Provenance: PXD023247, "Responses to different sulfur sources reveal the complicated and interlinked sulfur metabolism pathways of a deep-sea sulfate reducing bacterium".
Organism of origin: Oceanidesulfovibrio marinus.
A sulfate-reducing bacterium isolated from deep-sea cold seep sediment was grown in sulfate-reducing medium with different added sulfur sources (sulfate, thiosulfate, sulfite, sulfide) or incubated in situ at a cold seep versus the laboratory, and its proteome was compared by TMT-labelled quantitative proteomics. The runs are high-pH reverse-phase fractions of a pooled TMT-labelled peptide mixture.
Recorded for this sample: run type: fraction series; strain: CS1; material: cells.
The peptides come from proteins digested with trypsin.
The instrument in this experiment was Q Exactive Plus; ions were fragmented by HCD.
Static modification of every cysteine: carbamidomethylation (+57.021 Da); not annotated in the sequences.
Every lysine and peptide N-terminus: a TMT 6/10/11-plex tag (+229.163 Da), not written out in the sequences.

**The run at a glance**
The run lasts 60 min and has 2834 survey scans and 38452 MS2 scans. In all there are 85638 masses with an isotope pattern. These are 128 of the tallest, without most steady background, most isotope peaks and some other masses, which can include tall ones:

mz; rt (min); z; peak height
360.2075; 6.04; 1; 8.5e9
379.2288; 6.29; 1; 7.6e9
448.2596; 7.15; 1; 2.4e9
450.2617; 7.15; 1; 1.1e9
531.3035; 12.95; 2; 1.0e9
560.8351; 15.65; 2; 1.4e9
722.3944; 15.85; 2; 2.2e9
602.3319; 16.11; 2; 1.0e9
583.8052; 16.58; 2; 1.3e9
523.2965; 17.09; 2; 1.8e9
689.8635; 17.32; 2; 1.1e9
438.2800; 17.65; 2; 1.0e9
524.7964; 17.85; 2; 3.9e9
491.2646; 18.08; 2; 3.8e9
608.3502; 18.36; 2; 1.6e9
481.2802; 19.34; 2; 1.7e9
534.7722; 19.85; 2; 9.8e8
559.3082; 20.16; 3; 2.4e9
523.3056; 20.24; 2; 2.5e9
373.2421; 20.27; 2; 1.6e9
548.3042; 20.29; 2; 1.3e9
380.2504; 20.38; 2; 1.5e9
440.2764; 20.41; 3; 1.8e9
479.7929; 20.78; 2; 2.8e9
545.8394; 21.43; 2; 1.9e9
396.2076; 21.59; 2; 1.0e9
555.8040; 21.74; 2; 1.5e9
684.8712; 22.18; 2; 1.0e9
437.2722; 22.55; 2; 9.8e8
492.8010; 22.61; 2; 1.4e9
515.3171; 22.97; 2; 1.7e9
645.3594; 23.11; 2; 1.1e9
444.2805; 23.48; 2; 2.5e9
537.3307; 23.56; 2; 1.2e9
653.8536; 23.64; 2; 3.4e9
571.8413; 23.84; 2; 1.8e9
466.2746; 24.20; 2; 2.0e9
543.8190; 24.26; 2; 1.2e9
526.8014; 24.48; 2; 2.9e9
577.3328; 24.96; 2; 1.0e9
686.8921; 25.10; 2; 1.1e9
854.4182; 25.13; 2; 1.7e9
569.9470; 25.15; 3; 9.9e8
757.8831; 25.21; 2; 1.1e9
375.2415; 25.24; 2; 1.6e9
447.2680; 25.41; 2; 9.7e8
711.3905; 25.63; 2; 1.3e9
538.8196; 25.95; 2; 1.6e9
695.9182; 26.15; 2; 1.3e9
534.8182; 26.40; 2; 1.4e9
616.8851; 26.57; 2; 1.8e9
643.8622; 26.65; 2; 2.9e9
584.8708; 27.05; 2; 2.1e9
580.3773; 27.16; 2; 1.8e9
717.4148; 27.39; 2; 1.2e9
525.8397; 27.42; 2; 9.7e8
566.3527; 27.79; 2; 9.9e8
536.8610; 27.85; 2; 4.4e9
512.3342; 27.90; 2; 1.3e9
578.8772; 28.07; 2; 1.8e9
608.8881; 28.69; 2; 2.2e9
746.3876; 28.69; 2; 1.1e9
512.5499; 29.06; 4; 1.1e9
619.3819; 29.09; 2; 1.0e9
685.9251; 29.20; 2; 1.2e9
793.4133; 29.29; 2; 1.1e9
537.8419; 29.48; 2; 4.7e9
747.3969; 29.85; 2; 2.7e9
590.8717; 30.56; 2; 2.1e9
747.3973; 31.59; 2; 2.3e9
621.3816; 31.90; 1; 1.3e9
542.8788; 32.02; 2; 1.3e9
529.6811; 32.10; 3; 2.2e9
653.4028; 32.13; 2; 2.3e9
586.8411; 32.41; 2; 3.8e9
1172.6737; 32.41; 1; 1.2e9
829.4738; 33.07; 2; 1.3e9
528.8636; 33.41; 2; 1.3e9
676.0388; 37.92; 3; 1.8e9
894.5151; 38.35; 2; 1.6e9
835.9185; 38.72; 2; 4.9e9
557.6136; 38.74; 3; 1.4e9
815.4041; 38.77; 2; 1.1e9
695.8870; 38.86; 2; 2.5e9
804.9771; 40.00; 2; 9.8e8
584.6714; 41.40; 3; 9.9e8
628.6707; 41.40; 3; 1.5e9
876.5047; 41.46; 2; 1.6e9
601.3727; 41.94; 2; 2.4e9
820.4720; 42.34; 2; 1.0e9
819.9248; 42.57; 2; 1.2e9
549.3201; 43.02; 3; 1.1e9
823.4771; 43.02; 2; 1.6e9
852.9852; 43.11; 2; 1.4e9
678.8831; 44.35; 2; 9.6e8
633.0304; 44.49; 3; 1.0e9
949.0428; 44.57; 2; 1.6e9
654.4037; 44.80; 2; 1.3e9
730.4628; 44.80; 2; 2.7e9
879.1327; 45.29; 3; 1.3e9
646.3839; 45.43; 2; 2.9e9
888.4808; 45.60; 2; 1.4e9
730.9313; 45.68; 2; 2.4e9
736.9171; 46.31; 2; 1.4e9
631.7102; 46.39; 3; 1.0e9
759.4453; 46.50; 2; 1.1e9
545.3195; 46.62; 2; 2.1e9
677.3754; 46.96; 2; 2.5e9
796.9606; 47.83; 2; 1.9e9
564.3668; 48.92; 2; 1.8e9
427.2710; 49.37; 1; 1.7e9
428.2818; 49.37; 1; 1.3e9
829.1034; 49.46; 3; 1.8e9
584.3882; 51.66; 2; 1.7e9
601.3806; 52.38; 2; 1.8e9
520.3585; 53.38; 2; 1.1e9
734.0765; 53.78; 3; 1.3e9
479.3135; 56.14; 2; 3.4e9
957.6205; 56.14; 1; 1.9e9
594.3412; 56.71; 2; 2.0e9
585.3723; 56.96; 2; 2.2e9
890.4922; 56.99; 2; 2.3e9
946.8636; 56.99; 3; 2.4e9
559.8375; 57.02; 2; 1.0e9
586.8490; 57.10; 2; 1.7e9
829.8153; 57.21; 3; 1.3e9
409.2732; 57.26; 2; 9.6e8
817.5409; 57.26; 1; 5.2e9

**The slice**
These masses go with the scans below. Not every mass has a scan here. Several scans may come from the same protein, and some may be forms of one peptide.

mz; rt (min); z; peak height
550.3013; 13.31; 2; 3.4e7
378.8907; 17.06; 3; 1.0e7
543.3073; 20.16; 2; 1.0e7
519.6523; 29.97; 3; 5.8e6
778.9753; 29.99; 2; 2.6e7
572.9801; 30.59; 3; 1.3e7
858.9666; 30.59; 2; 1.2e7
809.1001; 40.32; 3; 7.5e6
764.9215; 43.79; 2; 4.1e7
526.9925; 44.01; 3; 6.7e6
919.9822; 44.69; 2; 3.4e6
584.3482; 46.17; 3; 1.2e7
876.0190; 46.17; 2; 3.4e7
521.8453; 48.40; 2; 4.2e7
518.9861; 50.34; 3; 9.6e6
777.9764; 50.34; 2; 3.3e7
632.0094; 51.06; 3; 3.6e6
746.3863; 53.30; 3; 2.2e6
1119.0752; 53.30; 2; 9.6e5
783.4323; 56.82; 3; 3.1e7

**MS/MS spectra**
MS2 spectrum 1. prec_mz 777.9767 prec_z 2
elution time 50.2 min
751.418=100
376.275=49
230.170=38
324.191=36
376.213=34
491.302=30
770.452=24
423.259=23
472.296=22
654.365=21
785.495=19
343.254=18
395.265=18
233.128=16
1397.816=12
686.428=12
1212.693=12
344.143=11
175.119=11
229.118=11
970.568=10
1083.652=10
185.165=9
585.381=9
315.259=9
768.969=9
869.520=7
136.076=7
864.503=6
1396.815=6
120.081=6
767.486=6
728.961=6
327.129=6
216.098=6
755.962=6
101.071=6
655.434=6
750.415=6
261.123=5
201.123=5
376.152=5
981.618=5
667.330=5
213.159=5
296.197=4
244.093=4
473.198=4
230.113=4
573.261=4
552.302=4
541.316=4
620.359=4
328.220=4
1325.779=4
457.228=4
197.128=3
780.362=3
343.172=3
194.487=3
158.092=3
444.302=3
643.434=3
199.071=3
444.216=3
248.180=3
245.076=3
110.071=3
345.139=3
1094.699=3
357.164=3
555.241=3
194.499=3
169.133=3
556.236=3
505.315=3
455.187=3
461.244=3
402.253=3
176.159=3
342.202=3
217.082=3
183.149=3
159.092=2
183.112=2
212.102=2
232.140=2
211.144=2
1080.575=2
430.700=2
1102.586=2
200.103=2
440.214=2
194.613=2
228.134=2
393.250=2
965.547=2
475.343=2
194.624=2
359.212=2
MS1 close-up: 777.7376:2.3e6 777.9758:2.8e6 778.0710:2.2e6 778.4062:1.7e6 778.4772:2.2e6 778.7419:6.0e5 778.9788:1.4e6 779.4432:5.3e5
Fragment matches: 175.119 = y1, 232.140 = y2, 461.244 = y4, 770.452 = y7, 869.520 = y8, 970.568 = y9, 1083.652 = y10, 1212.693 = y11, 343.254 = b1, 472.296 = b2, 585.381 = b3, 686.428 = b4, 785.495 = b5, 981.618 = b7, 1094.699 = b8, 158.092 = y1-NH3, 343.172 = y3-NH3, 444.216 = y4-NH3, 767.486 = b5-H2O, 315.259 = a1, 444.302 = a2, 768.969 = precursor-H2O++, 296.197 = internal VPV, 101.071 = imm. Q, 230.170 = whole tag
Top candidate: LELTVPVLTQGR
Est. probability: 99%
Protein: Multidrug efflux RND transporter permease subunit (E8L03_11760, A0ABX6NG15)

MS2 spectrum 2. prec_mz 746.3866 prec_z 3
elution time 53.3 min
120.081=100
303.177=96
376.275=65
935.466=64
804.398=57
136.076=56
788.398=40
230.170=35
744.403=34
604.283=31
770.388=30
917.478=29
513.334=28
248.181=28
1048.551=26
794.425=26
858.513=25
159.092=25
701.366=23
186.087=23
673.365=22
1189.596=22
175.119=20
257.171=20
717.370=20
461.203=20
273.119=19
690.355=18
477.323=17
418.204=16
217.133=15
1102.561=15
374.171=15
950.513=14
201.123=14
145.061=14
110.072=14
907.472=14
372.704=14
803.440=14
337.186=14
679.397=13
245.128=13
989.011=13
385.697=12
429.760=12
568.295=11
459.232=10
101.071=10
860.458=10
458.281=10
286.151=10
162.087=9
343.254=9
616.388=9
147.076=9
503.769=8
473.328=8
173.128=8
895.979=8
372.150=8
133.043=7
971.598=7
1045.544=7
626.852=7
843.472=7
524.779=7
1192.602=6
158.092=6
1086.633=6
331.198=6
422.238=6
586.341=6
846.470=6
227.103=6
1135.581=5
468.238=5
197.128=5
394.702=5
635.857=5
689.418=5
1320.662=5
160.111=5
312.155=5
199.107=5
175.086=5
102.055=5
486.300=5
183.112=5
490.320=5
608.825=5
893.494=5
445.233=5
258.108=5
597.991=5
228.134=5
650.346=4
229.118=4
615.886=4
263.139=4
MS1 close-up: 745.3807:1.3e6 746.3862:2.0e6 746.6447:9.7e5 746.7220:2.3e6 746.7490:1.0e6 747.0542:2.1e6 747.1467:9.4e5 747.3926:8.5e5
Fragment matches: 175.119 = y1, 303.177 = y2, 418.204 = y3, 604.283 = y4, 717.370 = y5, 804.398 = y6, 917.478 = y7, 1045.544 = y8, 1102.561 = y9, 1189.596 = y10, 343.254 = b1, 458.281 = b2, 586.341 = b3, 701.366 = b4, 788.398 = b5, 935.466 = b6, 1048.551 = b7, 1135.581 = b8, 1192.602 = b9, 1320.662 = b10, 158.092 = y1-NH3, 286.151 = y2-NH3, 770.388 = b5-H2O, 907.472 = a6, 145.061 = internal SG, 173.128 = internal LS-CO, 183.112 = internal LS-H2O, 186.087 = internal GQ, 201.123 = internal LS, 273.119 = internal SGQ, 101.071 = imm. Q, 120.081 = imm. F, 159.092 = imm. W, 230.170 = whole tag
Top candidate: IDQDSFLSGQLSLWDQR
Est. probability: 99%
Protein: UPF0182 protein E8L03_18500 (E8L03_18500, A0ABX6NJG3)

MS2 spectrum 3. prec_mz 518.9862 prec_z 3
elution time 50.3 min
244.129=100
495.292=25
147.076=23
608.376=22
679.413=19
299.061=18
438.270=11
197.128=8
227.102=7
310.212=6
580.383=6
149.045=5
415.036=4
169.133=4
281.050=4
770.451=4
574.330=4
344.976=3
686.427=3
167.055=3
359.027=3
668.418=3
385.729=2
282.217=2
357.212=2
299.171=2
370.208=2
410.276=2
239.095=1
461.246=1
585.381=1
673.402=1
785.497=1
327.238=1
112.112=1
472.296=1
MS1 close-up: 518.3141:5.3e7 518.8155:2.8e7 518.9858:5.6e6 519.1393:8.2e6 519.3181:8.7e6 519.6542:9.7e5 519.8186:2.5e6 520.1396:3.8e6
Same neutral mass as scan 1, in a different charge state and at about the same time. Shared peaks include that scan's b2, b3, b4, b5, y4 and y7.
Fragment matches: 461.246 = y4, 574.330 = y5, 673.402 = y6, 770.451 = y7, 385.729 = y7++, 472.296 = b2, 585.381 = b3, 686.427 = b4, 785.497 = b5, 668.418 = b4-H2O
Top candidate: LELTVPVLTQGR
Est. probability: 90%
Protein: Multidrug efflux RND transporter permease subunit (E8L03_11760, A0ABX6NG15)

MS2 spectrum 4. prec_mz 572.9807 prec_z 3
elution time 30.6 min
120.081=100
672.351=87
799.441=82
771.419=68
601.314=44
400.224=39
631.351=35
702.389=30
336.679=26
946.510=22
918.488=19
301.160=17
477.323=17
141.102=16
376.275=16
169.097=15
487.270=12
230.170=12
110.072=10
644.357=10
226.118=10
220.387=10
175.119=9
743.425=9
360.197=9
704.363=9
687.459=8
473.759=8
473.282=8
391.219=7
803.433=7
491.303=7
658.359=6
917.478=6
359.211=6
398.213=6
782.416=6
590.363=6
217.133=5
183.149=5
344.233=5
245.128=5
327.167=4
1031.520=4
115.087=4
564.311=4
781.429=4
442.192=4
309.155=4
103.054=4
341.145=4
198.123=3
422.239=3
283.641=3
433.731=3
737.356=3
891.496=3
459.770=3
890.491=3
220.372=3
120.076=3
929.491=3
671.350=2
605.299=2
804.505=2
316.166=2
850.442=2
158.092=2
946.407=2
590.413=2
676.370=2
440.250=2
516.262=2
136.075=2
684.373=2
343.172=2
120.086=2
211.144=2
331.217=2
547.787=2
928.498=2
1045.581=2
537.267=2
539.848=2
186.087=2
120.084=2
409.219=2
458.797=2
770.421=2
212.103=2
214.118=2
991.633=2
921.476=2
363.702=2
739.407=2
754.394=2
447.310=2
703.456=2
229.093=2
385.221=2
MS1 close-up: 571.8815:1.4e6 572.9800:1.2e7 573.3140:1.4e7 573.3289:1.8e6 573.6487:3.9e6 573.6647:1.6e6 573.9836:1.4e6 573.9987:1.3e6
Fragment matches: 175.119 = y1, 360.197 = y3, 473.282 = y4, 631.351 = y6, 702.389 = y7, 799.441 = y8, 400.224 = y8++, 946.510 = y9, 473.759 = y9++, 1045.581 = y10, 359.211 = b1, 487.270 = b2, 601.314 = b3, 672.351 = b4, 771.419 = b5, 918.488 = b6, 158.092 = y1-NH3, 343.172 = y3-NH3, 684.373 = y7-H2O, 781.429 = y8-H2O, 782.416 = y8-NH3, 391.219 = y8-H2O++, 928.498 = y9-H2O, 929.491 = y9-NH3, 671.350 = y13-NH3++, 754.394 = b5-NH3, 331.217 = a1, 644.357 = a4, 743.425 = a5, 890.491 = a6, 141.102 = internal PA-CO, 169.097 = internal PA, 186.087 = internal NA, 217.133 = internal FP-CO, 226.118 = internal PAG, 245.128 = internal FP, 316.166 = internal FPA, 327.167 = internal PAGT, 440.250 = internal PAGTI, 120.081 = imm. F, 230.170 = whole tag, 891.496 = a6 isotope
Top candidate: EQNAVFPAGTIGQR
Est. probability: 99%
Protein: Multidrug efflux RND transporter permease subunit (E8L03_11760, A0ABX6NG15)

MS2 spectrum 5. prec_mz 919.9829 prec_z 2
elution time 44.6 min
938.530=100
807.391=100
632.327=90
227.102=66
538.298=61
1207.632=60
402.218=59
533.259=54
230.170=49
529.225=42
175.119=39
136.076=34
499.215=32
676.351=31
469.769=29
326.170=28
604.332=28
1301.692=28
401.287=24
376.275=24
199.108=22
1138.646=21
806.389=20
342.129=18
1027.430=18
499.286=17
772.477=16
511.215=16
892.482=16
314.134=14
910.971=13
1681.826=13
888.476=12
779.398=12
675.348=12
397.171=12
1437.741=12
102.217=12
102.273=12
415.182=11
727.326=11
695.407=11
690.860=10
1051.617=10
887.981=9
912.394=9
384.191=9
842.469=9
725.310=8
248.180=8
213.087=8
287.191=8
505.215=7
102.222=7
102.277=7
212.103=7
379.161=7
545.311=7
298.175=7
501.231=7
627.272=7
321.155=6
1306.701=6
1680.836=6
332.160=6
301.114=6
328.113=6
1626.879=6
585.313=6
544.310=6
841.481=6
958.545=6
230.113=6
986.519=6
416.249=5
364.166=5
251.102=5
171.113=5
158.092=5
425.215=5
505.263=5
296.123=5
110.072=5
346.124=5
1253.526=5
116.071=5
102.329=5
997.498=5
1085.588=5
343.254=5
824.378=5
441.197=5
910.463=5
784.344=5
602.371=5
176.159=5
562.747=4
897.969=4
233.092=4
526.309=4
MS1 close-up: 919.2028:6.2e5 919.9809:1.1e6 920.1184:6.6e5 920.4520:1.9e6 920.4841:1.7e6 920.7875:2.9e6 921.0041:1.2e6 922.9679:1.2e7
Fragment matches: 175.119 = y1, 425.215 = y3, 538.298 = y4, 910.463 = y8, 997.498 = y9, 1207.632 = y11, 1306.701 = y12, 1437.741 = y13, 287.191 = b1, 402.218 = b2, 533.259 = b3, 632.327 = b4, 842.469 = b6, 986.519 = b8, 1085.588 = b9, 158.092 = y1-NH3, 321.155 = y2-NH3, 505.263 = a3, 604.332 = a4, 910.971 = precursor-H2O++, 298.175 = internal PLS, 136.076 = imm. Y, 230.170 = whole tag
Top candidate: GDMVPLSGVTDLSYR
Est. probability: 50%
Alternatives: GDMVPLSGVTDISYR (50%)
The I/L forms fit the peaks equally well.
Protein: Multidrug efflux RND transporter permease subunit (E8L03_11760, A0ABX6NG15)

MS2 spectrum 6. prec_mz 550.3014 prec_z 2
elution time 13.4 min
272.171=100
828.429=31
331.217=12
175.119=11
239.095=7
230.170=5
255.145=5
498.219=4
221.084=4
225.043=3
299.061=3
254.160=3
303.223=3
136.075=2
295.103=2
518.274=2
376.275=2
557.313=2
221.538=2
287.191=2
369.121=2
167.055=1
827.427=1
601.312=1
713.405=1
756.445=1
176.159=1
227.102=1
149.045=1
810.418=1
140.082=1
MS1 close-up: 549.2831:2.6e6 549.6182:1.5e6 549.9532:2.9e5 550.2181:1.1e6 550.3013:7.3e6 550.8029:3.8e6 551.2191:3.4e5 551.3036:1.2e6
Fragment matches: 175.119 = y1, 272.171 = y2, 331.217 = b1, 557.313 = b3, 713.405 = b5, 828.429 = b6, 254.160 = y2-H2O, 255.145 = y2-NH3, 810.418 = b6-H2O, 303.223 = a1, 227.102 = internal PE, 498.219 = internal PEGVD, 230.170 = whole tag
Top candidate: TPEGVDPR
Est. probability: 80%
Alternatives: other (20%)
Protein: Futalosine hydrolase (mqnB, A0ABX6NFA2), if the peptide is right

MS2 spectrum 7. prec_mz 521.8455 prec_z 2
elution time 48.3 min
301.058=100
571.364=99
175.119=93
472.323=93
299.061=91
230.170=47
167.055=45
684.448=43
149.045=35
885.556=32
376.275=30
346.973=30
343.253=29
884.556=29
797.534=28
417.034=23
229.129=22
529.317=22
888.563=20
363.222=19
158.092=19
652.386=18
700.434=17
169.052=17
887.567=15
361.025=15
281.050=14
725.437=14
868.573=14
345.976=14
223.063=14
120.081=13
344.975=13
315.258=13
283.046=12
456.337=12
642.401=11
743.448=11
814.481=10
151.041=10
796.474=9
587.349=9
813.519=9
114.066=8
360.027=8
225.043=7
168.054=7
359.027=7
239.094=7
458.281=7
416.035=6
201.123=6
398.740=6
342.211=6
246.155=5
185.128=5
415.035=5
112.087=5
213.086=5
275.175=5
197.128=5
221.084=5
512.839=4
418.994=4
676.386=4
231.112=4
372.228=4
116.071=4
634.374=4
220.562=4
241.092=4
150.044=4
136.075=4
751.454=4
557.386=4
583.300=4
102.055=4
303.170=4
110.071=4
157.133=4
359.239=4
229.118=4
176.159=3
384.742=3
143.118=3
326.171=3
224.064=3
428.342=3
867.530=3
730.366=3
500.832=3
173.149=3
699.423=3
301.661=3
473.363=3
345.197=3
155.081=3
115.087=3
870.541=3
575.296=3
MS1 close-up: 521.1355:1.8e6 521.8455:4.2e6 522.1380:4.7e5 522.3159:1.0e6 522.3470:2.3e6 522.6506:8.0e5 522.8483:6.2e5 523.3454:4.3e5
Fragment matches: 175.119 = y1, 246.155 = y2, 359.239 = y3, 472.323 = y4, 587.349 = y5, 700.434 = y6, 343.253 = b1, 456.337 = b2, 571.364 = b3, 684.448 = b4, 797.534 = b5, 868.573 = b6, 158.092 = y1-NH3, 229.129 = y2-NH3, 342.211 = y3-NH3, 315.258 = a1, 428.342 = a2, 512.839 = precursor-H2O++, 112.087 = imm. R-NH3, 230.170 = whole tag
Top candidate: LIDILAR
Est. probability: 80%
Alternatives: ILDLIAR (15%)
The I/L forms fit the peaks equally well.
Protein: Type VI secretion system ATPase TssH (clpV, A0A6P1ZHG3)

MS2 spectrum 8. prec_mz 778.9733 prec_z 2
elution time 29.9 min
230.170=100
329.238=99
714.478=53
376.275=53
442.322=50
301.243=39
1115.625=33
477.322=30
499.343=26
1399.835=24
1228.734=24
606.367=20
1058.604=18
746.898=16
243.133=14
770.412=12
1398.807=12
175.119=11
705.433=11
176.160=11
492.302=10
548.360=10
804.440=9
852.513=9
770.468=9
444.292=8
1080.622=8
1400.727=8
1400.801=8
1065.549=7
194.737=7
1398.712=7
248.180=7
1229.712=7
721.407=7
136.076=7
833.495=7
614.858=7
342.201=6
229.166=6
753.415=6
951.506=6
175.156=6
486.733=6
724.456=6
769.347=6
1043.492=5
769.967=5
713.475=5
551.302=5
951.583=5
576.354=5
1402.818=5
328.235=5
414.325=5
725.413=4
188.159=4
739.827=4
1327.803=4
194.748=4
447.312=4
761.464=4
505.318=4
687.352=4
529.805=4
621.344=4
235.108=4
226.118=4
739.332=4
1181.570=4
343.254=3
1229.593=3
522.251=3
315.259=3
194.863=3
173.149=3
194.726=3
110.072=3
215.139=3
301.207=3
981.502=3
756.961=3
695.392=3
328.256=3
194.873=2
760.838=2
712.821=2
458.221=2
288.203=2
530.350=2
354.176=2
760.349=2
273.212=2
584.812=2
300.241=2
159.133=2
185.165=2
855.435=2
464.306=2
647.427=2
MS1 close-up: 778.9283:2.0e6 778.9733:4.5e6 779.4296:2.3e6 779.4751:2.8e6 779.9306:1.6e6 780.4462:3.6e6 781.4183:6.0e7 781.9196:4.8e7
Fragment matches: 376.275 = y1, 477.322 = y2, 606.367 = y3, 705.433 = y4, 833.495 = y5, 1058.604 = y7, 529.805 = y7++, 1115.625 = y8, 614.858 = y9++, 329.238 = b1, 442.322 = b2, 499.343 = b3, 724.456 = b5, 852.513 = b6, 951.583 = b7, 1080.622 = b8, 301.243 = a1, 414.325 = a2, 769.967 = precursor-H2O++, 226.118 = internal PQ, 354.176 = internal PQQ, 458.221 = internal QVET, 230.170 = whole tag, 770.468 = precursor-H2O++ isotope
Top candidate: VLGPQQVETK
Est. probability: 99%
Protein: UPF0182 protein E8L03_18500 (E8L03_18500, A0ABX6NJG3)

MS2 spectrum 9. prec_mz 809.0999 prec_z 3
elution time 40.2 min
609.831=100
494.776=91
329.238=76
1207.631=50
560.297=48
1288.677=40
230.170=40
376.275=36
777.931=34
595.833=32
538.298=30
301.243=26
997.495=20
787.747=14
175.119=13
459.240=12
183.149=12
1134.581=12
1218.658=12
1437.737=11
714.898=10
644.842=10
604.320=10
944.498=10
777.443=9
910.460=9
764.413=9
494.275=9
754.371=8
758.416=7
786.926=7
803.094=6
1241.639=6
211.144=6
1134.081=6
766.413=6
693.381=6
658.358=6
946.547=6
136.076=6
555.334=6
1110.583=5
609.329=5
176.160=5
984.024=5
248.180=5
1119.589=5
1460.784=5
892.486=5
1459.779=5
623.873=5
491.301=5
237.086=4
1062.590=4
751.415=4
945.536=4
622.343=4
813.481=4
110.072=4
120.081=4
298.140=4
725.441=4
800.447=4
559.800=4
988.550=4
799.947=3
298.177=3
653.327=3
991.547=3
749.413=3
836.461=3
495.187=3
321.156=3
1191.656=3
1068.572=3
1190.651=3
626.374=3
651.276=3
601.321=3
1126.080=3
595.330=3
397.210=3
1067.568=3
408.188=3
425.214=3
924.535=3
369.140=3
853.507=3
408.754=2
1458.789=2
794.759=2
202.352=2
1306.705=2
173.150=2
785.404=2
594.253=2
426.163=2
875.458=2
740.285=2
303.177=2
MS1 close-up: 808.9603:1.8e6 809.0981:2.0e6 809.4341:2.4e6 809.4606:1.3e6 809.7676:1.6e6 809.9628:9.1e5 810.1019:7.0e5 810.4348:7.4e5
Fragment matches: 175.119 = y1, 425.214 = y3, 538.298 = y4, 653.327 = y5, 754.371 = y6, 910.460 = y8, 997.495 = y9, 1110.583 = y10, 1207.631 = y11, 604.320 = y11++, 1306.705 = y12, 1437.737 = y13, 984.024 = y16++, 459.240 = b2, 408.754 = b3++, 988.550 = b5, 494.776 = b5++, 1119.589 = b6, 560.297 = b6++, 1218.658 = b7, 609.831 = b7++, 658.358 = b8++, 714.898 = b9++, 758.416 = b10++, 786.926 = b11++, 836.461 = b12++, 944.498 = b14++, 1126.080 = b17++, 321.156 = y2-NH3, 408.188 = y3-NH3, 644.842 = y12-H2O++, 601.321 = b7-NH3++, 749.413 = b10-H2O++, 803.094 = precursor-H2O+++, 183.149 = internal PL-CO, 211.144 = internal PL, 298.177 = internal PLS, 136.076 = imm. Y, 230.170 = whole tag
Top candidate: NDKGDMVPLSGVTDLSYR
Est. probability: 50%
Alternatives: NDKGDMVPLSGVTDISYR (50%)
The I/L forms fit the peaks equally well.
Protein: Multidrug efflux RND transporter permease subunit (E8L03_11760, A0ABX6NG15)

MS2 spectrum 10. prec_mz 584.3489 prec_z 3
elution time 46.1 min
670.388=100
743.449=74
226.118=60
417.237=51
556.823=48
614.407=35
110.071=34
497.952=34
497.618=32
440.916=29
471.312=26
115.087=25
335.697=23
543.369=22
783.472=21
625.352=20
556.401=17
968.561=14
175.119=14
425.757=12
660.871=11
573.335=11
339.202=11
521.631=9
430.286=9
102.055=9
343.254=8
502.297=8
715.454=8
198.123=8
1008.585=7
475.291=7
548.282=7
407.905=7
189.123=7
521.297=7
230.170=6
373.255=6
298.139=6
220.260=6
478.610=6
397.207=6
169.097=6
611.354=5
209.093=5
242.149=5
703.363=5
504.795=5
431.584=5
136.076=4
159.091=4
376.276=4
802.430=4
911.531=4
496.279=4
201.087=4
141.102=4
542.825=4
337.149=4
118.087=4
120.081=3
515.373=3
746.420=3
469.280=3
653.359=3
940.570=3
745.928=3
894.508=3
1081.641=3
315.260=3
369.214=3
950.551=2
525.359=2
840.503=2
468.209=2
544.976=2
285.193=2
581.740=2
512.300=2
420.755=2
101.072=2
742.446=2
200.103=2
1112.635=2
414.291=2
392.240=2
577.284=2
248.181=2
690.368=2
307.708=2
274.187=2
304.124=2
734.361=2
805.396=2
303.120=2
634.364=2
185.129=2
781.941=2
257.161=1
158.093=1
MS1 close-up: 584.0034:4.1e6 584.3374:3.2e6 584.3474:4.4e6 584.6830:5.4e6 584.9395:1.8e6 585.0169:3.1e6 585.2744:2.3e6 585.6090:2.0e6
Fragment matches: 175.119 = y1, 274.187 = y2, 373.255 = y3, 502.297 = y4, 573.335 = y5, 670.388 = y6, 335.697 = y6++, 783.472 = y7, 392.240 = y7++, 911.531 = y8, 1008.585 = y9, 504.795 = y9++, 343.254 = b1, 430.286 = b2, 543.369 = b3, 614.407 = b4, 743.449 = b5, 840.503 = b6, 968.561 = b7, 1081.641 = b8, 158.093 = y1-NH3, 257.161 = y2-NH3, 653.359 = y6-NH3, 894.508 = y8-NH3, 496.279 = y9-NH3++, 525.359 = b3-H2O, 950.551 = b7-H2O, 315.260 = a1, 515.373 = a3, 715.454 = a5, 940.570 = a7, 298.139 = internal AEP, 339.202 = internal PQL, 397.207 = internal PAEV, 101.072 = imm. Q, 102.055 = imm. E, 230.170 = whole tag
Top candidate: LSIAEPQLPAEVVR
Est. probability: 99%
Protein: Multidrug efflux RND transporter permease subunit (E8L03_11760, A0ABX6NG15)
Likely interfering peptide: VMEGGVM[Oxidation]AWPFER, charge 3, m/z 585.29; its peaks: 548.282 = y4, 703.363 = b5, 734.361 = y5, 802.430 = b6, 805.396 = y6

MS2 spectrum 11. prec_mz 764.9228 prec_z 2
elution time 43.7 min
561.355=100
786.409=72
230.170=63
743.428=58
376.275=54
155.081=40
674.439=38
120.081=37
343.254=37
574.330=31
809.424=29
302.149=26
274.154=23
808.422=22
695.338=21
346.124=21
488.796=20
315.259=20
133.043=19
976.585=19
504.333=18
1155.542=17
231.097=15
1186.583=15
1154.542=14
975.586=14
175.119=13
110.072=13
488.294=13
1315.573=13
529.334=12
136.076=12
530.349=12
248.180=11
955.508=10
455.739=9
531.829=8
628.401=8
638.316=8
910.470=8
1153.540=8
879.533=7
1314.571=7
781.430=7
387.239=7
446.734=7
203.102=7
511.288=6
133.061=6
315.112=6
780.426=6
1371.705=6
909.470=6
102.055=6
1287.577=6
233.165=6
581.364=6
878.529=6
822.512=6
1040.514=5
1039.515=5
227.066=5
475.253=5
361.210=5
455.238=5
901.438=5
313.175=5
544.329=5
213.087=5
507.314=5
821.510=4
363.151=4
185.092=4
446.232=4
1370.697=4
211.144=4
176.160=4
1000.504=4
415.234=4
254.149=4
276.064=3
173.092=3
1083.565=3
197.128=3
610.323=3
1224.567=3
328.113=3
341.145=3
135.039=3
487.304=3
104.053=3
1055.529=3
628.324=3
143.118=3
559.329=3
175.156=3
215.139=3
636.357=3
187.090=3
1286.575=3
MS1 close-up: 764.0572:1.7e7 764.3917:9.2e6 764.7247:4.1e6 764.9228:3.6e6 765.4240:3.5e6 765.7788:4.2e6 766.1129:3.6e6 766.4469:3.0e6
Fragment matches: 175.119 = y1, 574.330 = y5, 786.409 = y7, 901.438 = y8, 1000.504 = y9, 1186.583 = y10, 343.254 = b1, 529.334 = b2, 628.401 = b3, 743.428 = b4, 955.508 = b6, 1083.565 = b7, 315.259 = a1, 328.113 = internal DPD, 341.145 = internal PDQ, 230.170 = whole tag
Top candidate: IWVDPDQLASR
Est. probability: 99%
Protein: Multidrug efflux RND transporter permease subunit (E8L03_11760, A0ABX6NG15)

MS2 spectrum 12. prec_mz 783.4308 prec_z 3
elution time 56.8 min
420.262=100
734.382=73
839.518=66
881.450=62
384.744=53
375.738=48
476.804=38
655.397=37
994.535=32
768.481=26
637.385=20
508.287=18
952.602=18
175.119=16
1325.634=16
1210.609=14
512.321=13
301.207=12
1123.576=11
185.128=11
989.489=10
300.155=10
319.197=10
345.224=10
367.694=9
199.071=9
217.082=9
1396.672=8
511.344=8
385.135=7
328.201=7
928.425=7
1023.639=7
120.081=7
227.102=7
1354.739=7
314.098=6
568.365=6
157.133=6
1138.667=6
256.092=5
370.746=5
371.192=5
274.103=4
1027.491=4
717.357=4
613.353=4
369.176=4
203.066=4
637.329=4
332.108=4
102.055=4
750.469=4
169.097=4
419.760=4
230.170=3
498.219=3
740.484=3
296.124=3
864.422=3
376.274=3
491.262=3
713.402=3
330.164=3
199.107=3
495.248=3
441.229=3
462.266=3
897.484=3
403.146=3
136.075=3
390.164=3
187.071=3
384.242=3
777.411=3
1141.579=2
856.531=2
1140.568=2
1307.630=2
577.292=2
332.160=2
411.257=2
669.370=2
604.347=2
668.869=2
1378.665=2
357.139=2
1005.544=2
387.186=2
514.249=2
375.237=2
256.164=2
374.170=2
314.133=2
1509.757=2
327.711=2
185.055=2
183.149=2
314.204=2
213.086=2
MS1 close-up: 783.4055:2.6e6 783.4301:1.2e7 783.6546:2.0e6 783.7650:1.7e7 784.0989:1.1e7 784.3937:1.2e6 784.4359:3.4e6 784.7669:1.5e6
Fragment matches: 175.119 = y1, 345.224 = y3, 508.287 = y4, 637.329 = y5, 734.382 = y6, 367.694 = y6++, 881.450 = y7, 441.229 = y7++, 994.535 = y8, 1123.576 = y9, 1210.609 = y10, 1325.634 = y11, 1396.672 = y12, 1509.757 = y13, 301.207 = b1, 511.344 = b3, 568.365 = b4, 655.397 = b5, 768.481 = b6, 839.518 = b7, 952.602 = b8, 1023.639 = b9, 1138.667 = b10, 1354.739 = b12, 328.201 = y3-NH3, 491.262 = y4-NH3, 717.357 = y6-NH3, 864.422 = y7-NH3, 1307.630 = y11-H2O, 1378.665 = y12-H2O, 637.385 = b5-H2O, 750.469 = b6-H2O, 740.484 = a6, 157.133 = internal LA-CO, 185.055 = internal DS-H2O, 185.128 = internal LA, 187.071 = internal AD, 199.071 = internal SE-H2O, 199.107 = internal PE-CO, 203.066 = internal DS, 217.082 = internal SE, 227.102 = internal PE, 256.092 = internal ADS-H2O, 256.164 = internal ALA, 274.103 = internal ADS, 300.155 = internal LAD, 314.098 = internal DSE-H2O, 330.164 = internal SEI, 332.108 = internal DSE, 371.192 = internal ALAD, 374.170 = internal FPE, 387.186 = internal LADS, 390.164 = internal PEY, 403.146 = internal ADSE, 102.055 = imm. E, 120.081 = imm. F, 136.075 = imm. Y, 230.170 = whole tag
Top candidate: APIGSLALADSEIFPEYGLR
Est. probability: 99%
Protein: Futalosine hydrolase (mqnB, A0ABX6NFA2)

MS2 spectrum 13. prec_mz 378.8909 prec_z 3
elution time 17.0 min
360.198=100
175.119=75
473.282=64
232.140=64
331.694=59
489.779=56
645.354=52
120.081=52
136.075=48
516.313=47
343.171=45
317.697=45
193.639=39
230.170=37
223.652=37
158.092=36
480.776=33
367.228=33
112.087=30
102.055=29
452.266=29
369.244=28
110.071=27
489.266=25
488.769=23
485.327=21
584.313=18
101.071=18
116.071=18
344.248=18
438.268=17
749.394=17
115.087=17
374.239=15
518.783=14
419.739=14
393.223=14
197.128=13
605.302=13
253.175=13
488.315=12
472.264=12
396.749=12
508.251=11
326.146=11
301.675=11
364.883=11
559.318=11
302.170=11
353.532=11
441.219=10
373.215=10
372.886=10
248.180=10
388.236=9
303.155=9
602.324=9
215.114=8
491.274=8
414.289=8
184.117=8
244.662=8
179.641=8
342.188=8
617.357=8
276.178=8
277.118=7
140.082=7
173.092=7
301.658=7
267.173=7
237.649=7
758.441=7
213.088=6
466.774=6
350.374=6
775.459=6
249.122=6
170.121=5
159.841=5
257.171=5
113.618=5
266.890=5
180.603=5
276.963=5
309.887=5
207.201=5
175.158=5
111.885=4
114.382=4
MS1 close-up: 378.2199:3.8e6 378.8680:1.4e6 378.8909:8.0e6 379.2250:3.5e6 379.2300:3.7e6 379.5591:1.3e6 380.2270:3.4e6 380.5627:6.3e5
Fragment matches: 175.119 = y1, 232.140 = y2, 360.198 = y3, 180.603 = y3++, 473.282 = y4, 602.324 = y5, 749.394 = y6, 193.639 = b1++, 267.173 = b2++, 331.694 = b3++, 775.459 = b4, 388.236 = b4++, 452.266 = b5++, 480.776 = b6++, 158.092 = y1-NH3, 215.114 = y2-NH3, 342.188 = y3-H2O, 343.171 = y3-NH3, 584.313 = y5-H2O, 516.313 = b2-NH3, 645.354 = b3-NH3, 758.441 = b4-NH3, 472.264 = b6-NH3++, 372.886 = precursor-H2O+++, 373.215 = precursor-NH3+++, 249.122 = internal FE-CO, 277.118 = internal FE, 101.071 = imm. Q, 102.055 = imm. E, 112.087 = imm. R-NH3, 120.081 = imm. F, 230.170 = whole tag
Top candidate: RFELQGR
Est. probability: 99%
Protein: ATP-binding cassette domain-containing protein (E8L03_11710, A0ABX6NIN9)

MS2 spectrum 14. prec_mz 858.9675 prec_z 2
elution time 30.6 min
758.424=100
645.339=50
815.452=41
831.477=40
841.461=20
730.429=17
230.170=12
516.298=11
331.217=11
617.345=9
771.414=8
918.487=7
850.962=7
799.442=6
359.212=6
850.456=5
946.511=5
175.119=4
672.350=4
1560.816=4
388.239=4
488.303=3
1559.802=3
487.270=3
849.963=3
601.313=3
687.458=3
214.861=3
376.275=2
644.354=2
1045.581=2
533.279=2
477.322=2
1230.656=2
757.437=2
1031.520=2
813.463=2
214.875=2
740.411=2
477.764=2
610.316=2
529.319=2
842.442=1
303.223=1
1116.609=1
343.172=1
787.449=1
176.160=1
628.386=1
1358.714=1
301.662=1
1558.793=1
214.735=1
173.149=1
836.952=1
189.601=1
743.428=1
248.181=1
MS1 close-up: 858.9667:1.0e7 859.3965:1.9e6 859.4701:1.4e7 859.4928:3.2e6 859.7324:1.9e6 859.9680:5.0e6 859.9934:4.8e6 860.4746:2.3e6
Same neutral mass as scan 4, in a different charge state and at about the same time. Recurring here: that scan's b3, b4, b5, b6, y1, y8, y9 and y10.
Fragment matches: 175.119 = y1, 799.442 = y8, 946.511 = y9, 1045.581 = y10, 1116.609 = y11, 1230.656 = y12, 1358.714 = y13, 359.212 = b1, 487.270 = b2, 601.313 = b3, 672.350 = b4, 771.414 = b5, 918.487 = b6, 343.172 = y3-NH3, 331.217 = a1, 644.354 = a4, 743.428 = a5, 849.963 = precursor-H2O++, 850.456 = precursor-NH3++, 230.170 = whole tag, 850.962 = precursor-NH3++ isotope
Top candidate: EQNAVFPAGTIGQR
Est. probability: 99%
Protein: Multidrug efflux RND transporter permease subunit (E8L03_11760, A0ABX6NG15)

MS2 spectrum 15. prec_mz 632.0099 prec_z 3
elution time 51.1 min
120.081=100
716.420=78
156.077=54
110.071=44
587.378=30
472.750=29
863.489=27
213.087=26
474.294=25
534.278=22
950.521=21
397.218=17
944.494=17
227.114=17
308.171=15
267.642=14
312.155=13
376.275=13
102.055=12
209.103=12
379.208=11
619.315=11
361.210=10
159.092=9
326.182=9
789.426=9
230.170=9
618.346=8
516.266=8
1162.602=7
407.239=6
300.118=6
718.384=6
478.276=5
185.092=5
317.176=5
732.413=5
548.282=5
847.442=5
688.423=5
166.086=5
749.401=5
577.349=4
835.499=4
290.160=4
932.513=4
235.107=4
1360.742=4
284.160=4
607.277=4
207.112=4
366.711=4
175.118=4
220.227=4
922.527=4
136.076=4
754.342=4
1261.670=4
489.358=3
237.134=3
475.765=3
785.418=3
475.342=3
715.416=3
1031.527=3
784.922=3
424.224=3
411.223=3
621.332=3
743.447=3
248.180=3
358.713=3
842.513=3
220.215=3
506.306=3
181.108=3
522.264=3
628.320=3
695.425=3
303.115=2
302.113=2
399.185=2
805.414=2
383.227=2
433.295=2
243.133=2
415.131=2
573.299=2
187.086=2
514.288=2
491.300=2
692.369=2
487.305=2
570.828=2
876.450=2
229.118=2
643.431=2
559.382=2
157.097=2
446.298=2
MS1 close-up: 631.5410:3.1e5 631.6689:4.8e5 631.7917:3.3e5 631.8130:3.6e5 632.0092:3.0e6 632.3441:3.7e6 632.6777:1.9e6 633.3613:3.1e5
Fragment matches: 156.077 = y1, 227.114 = y2, 326.182 = y3, 397.218 = y4, 534.278 = y5, 267.642 = y5++, 317.176 = y6++, 732.413 = y7, 366.711 = y7++, 847.442 = y8, 424.224 = y8++, 944.494 = y9, 472.750 = y9++, 1031.527 = y10, 516.266 = y10++, 361.210 = b1, 474.294 = b2, 587.378 = b3, 716.420 = b4, 863.489 = b5, 950.521 = b6, 1162.602 = b8, 1261.670 = b9, 1360.742 = b10, 749.401 = b11++, 784.922 = b12++, 209.103 = y2-H2O, 308.171 = y3-H2O, 379.208 = y4-H2O, 932.513 = b6-H2O, 446.298 = a2, 559.382 = a3, 688.423 = a4, 835.499 = a5, 922.527 = a6, 157.097 = internal SP-CO, 185.092 = internal SP, 207.112 = internal FS-CO, 213.087 = internal PD, 235.107 = internal FS, 237.134 = internal VH, 243.133 = internal LE, 300.118 = internal SPD, 312.155 = internal PDV, 399.185 = internal SPDV, 407.239 = internal VVHA, 411.223 = internal PDVV, 548.282 = internal PDVVH, 619.315 = internal PDVVHA, 102.055 = imm. E, 110.071 = imm. H, 120.081 = imm. F, 230.170 = whole tag, 785.418 = b12++ isotope
Top candidate: MLLEFSPDVVHAVAH
Est. probability: 99%
Protein: Type VI secretion system ATPase TssH (clpV, A0A6P1ZHG3)

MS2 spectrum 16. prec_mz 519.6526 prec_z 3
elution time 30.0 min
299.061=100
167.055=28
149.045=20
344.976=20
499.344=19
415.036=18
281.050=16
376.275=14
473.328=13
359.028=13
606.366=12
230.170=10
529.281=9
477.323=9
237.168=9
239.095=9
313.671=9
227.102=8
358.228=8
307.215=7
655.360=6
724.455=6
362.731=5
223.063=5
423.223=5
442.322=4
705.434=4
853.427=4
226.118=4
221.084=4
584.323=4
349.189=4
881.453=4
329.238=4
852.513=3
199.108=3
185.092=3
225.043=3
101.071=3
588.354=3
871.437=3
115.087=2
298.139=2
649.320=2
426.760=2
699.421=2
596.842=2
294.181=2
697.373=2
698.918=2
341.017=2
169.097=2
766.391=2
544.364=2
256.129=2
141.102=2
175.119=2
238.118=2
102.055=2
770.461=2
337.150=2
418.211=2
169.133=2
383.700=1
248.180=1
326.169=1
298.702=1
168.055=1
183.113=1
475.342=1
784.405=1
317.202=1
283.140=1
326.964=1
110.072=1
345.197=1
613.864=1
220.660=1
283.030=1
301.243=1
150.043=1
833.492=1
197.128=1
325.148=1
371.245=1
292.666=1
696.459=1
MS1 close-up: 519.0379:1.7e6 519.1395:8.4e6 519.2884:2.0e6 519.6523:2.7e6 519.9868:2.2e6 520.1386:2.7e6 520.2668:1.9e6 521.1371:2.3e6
The same neutral mass as scan 8, in a different charge state and at about the same time. Recurring here: scan 8's b3, b5, b6, y1, y2, y3, y4 and y5.
Fragment matches: 376.275 = y1, 477.323 = y2, 606.366 = y3, 705.434 = y4, 833.492 = y5, 329.238 = b1, 442.322 = b2, 499.344 = b3, 724.455 = b5, 852.513 = b6, 588.354 = y3-H2O, 301.243 = a1, 696.459 = a5, 101.071 = imm. Q, 102.055 = imm. E, 230.170 = whole tag
Top candidate: VLGPQQVETK
Est. probability: 99%
Protein: UPF0182 protein E8L03_18500 (E8L03_18500, A0ABX6NJG3)

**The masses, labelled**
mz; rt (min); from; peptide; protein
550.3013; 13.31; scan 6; TPEGVDPR (uncertain); mqnB, if the peptide is right
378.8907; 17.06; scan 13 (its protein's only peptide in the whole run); RFELQGR; ATP-binding cassette domain-containing protein (A0ABX6NIN9) (rests on one peptide)
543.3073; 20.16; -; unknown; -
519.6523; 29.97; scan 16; VLGPQQVETK; UPF0182 protein E8L03_18500 (A0ABX6NJG3)
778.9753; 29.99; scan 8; VLGPQQVETK; UPF0182 protein E8L03_18500 (A0ABX6NJG3)
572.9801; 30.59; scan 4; EQNAVFPAGTIGQR; Multidrug efflux RND transporter permease subunit (A0ABX6NG15)
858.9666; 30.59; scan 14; EQNAVFPAGTIGQR; Multidrug efflux RND transporter permease subunit (A0ABX6NG15)
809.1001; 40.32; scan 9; NDKGDMVPLSGVTDLSYR (I or L uncertain); Multidrug efflux RND transporter permease subunit (A0ABX6NG15)
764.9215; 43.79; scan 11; IWVDPDQLASR; Multidrug efflux RND transporter permease subunit (A0ABX6NG15)
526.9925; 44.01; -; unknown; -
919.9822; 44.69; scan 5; GDMVPLSGVTDLSYR (I or L uncertain); Multidrug efflux RND transporter permease subunit (A0ABX6NG15)
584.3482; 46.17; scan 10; LSIAEPQLPAEVVR; Multidrug efflux RND transporter permease subunit (A0ABX6NG15)
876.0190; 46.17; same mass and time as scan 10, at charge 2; LSIAEPQLPAEVVR; Multidrug efflux RND transporter permease subunit (A0ABX6NG15)
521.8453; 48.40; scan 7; LIDILAR (I or L uncertain); clpV
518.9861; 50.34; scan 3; LELTVPVLTQGR; Multidrug efflux RND transporter permease subunit (A0ABX6NG15)
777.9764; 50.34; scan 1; LELTVPVLTQGR; Multidrug efflux RND transporter permease subunit (A0ABX6NG15)
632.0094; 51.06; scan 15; MLLEFSPDVVHAVAH; clpV
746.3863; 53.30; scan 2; IDQDSFLSGQLSLWDQR; UPF0182 protein E8L03_18500 (A0ABX6NJG3)
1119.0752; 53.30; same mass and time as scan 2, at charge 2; IDQDSFLSGQLSLWDQR; UPF0182 protein E8L03_18500 (A0ABX6NJG3)
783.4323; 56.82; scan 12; APIGSLALADSEIFPEYGLR; mqnB

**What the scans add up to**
- Scans 1, 3, 4, 5, 9, 10, 11 and 14: 6 peptides of Multidrug efflux RND transporter permease subunit (E8L03_11760, A0ABX6NG15). These scans cover residues 112-125, 187-197, 210-223, 229-240 and 789-806 of its 1055 residues.
- Scans 2, 8 and 16: 2 peptides of UPF0182 protein E8L03_18500 (E8L03_18500, A0ABX6NJG3). These scans cover residues 846-872 of its 1039 residues.
- Scans 7 and 15: 2 peptides of Type VI secretion system ATPase TssH (clpV, A0A6P1ZHG3). These scans cover residues 217-223 and 840-854 of its 929 residues.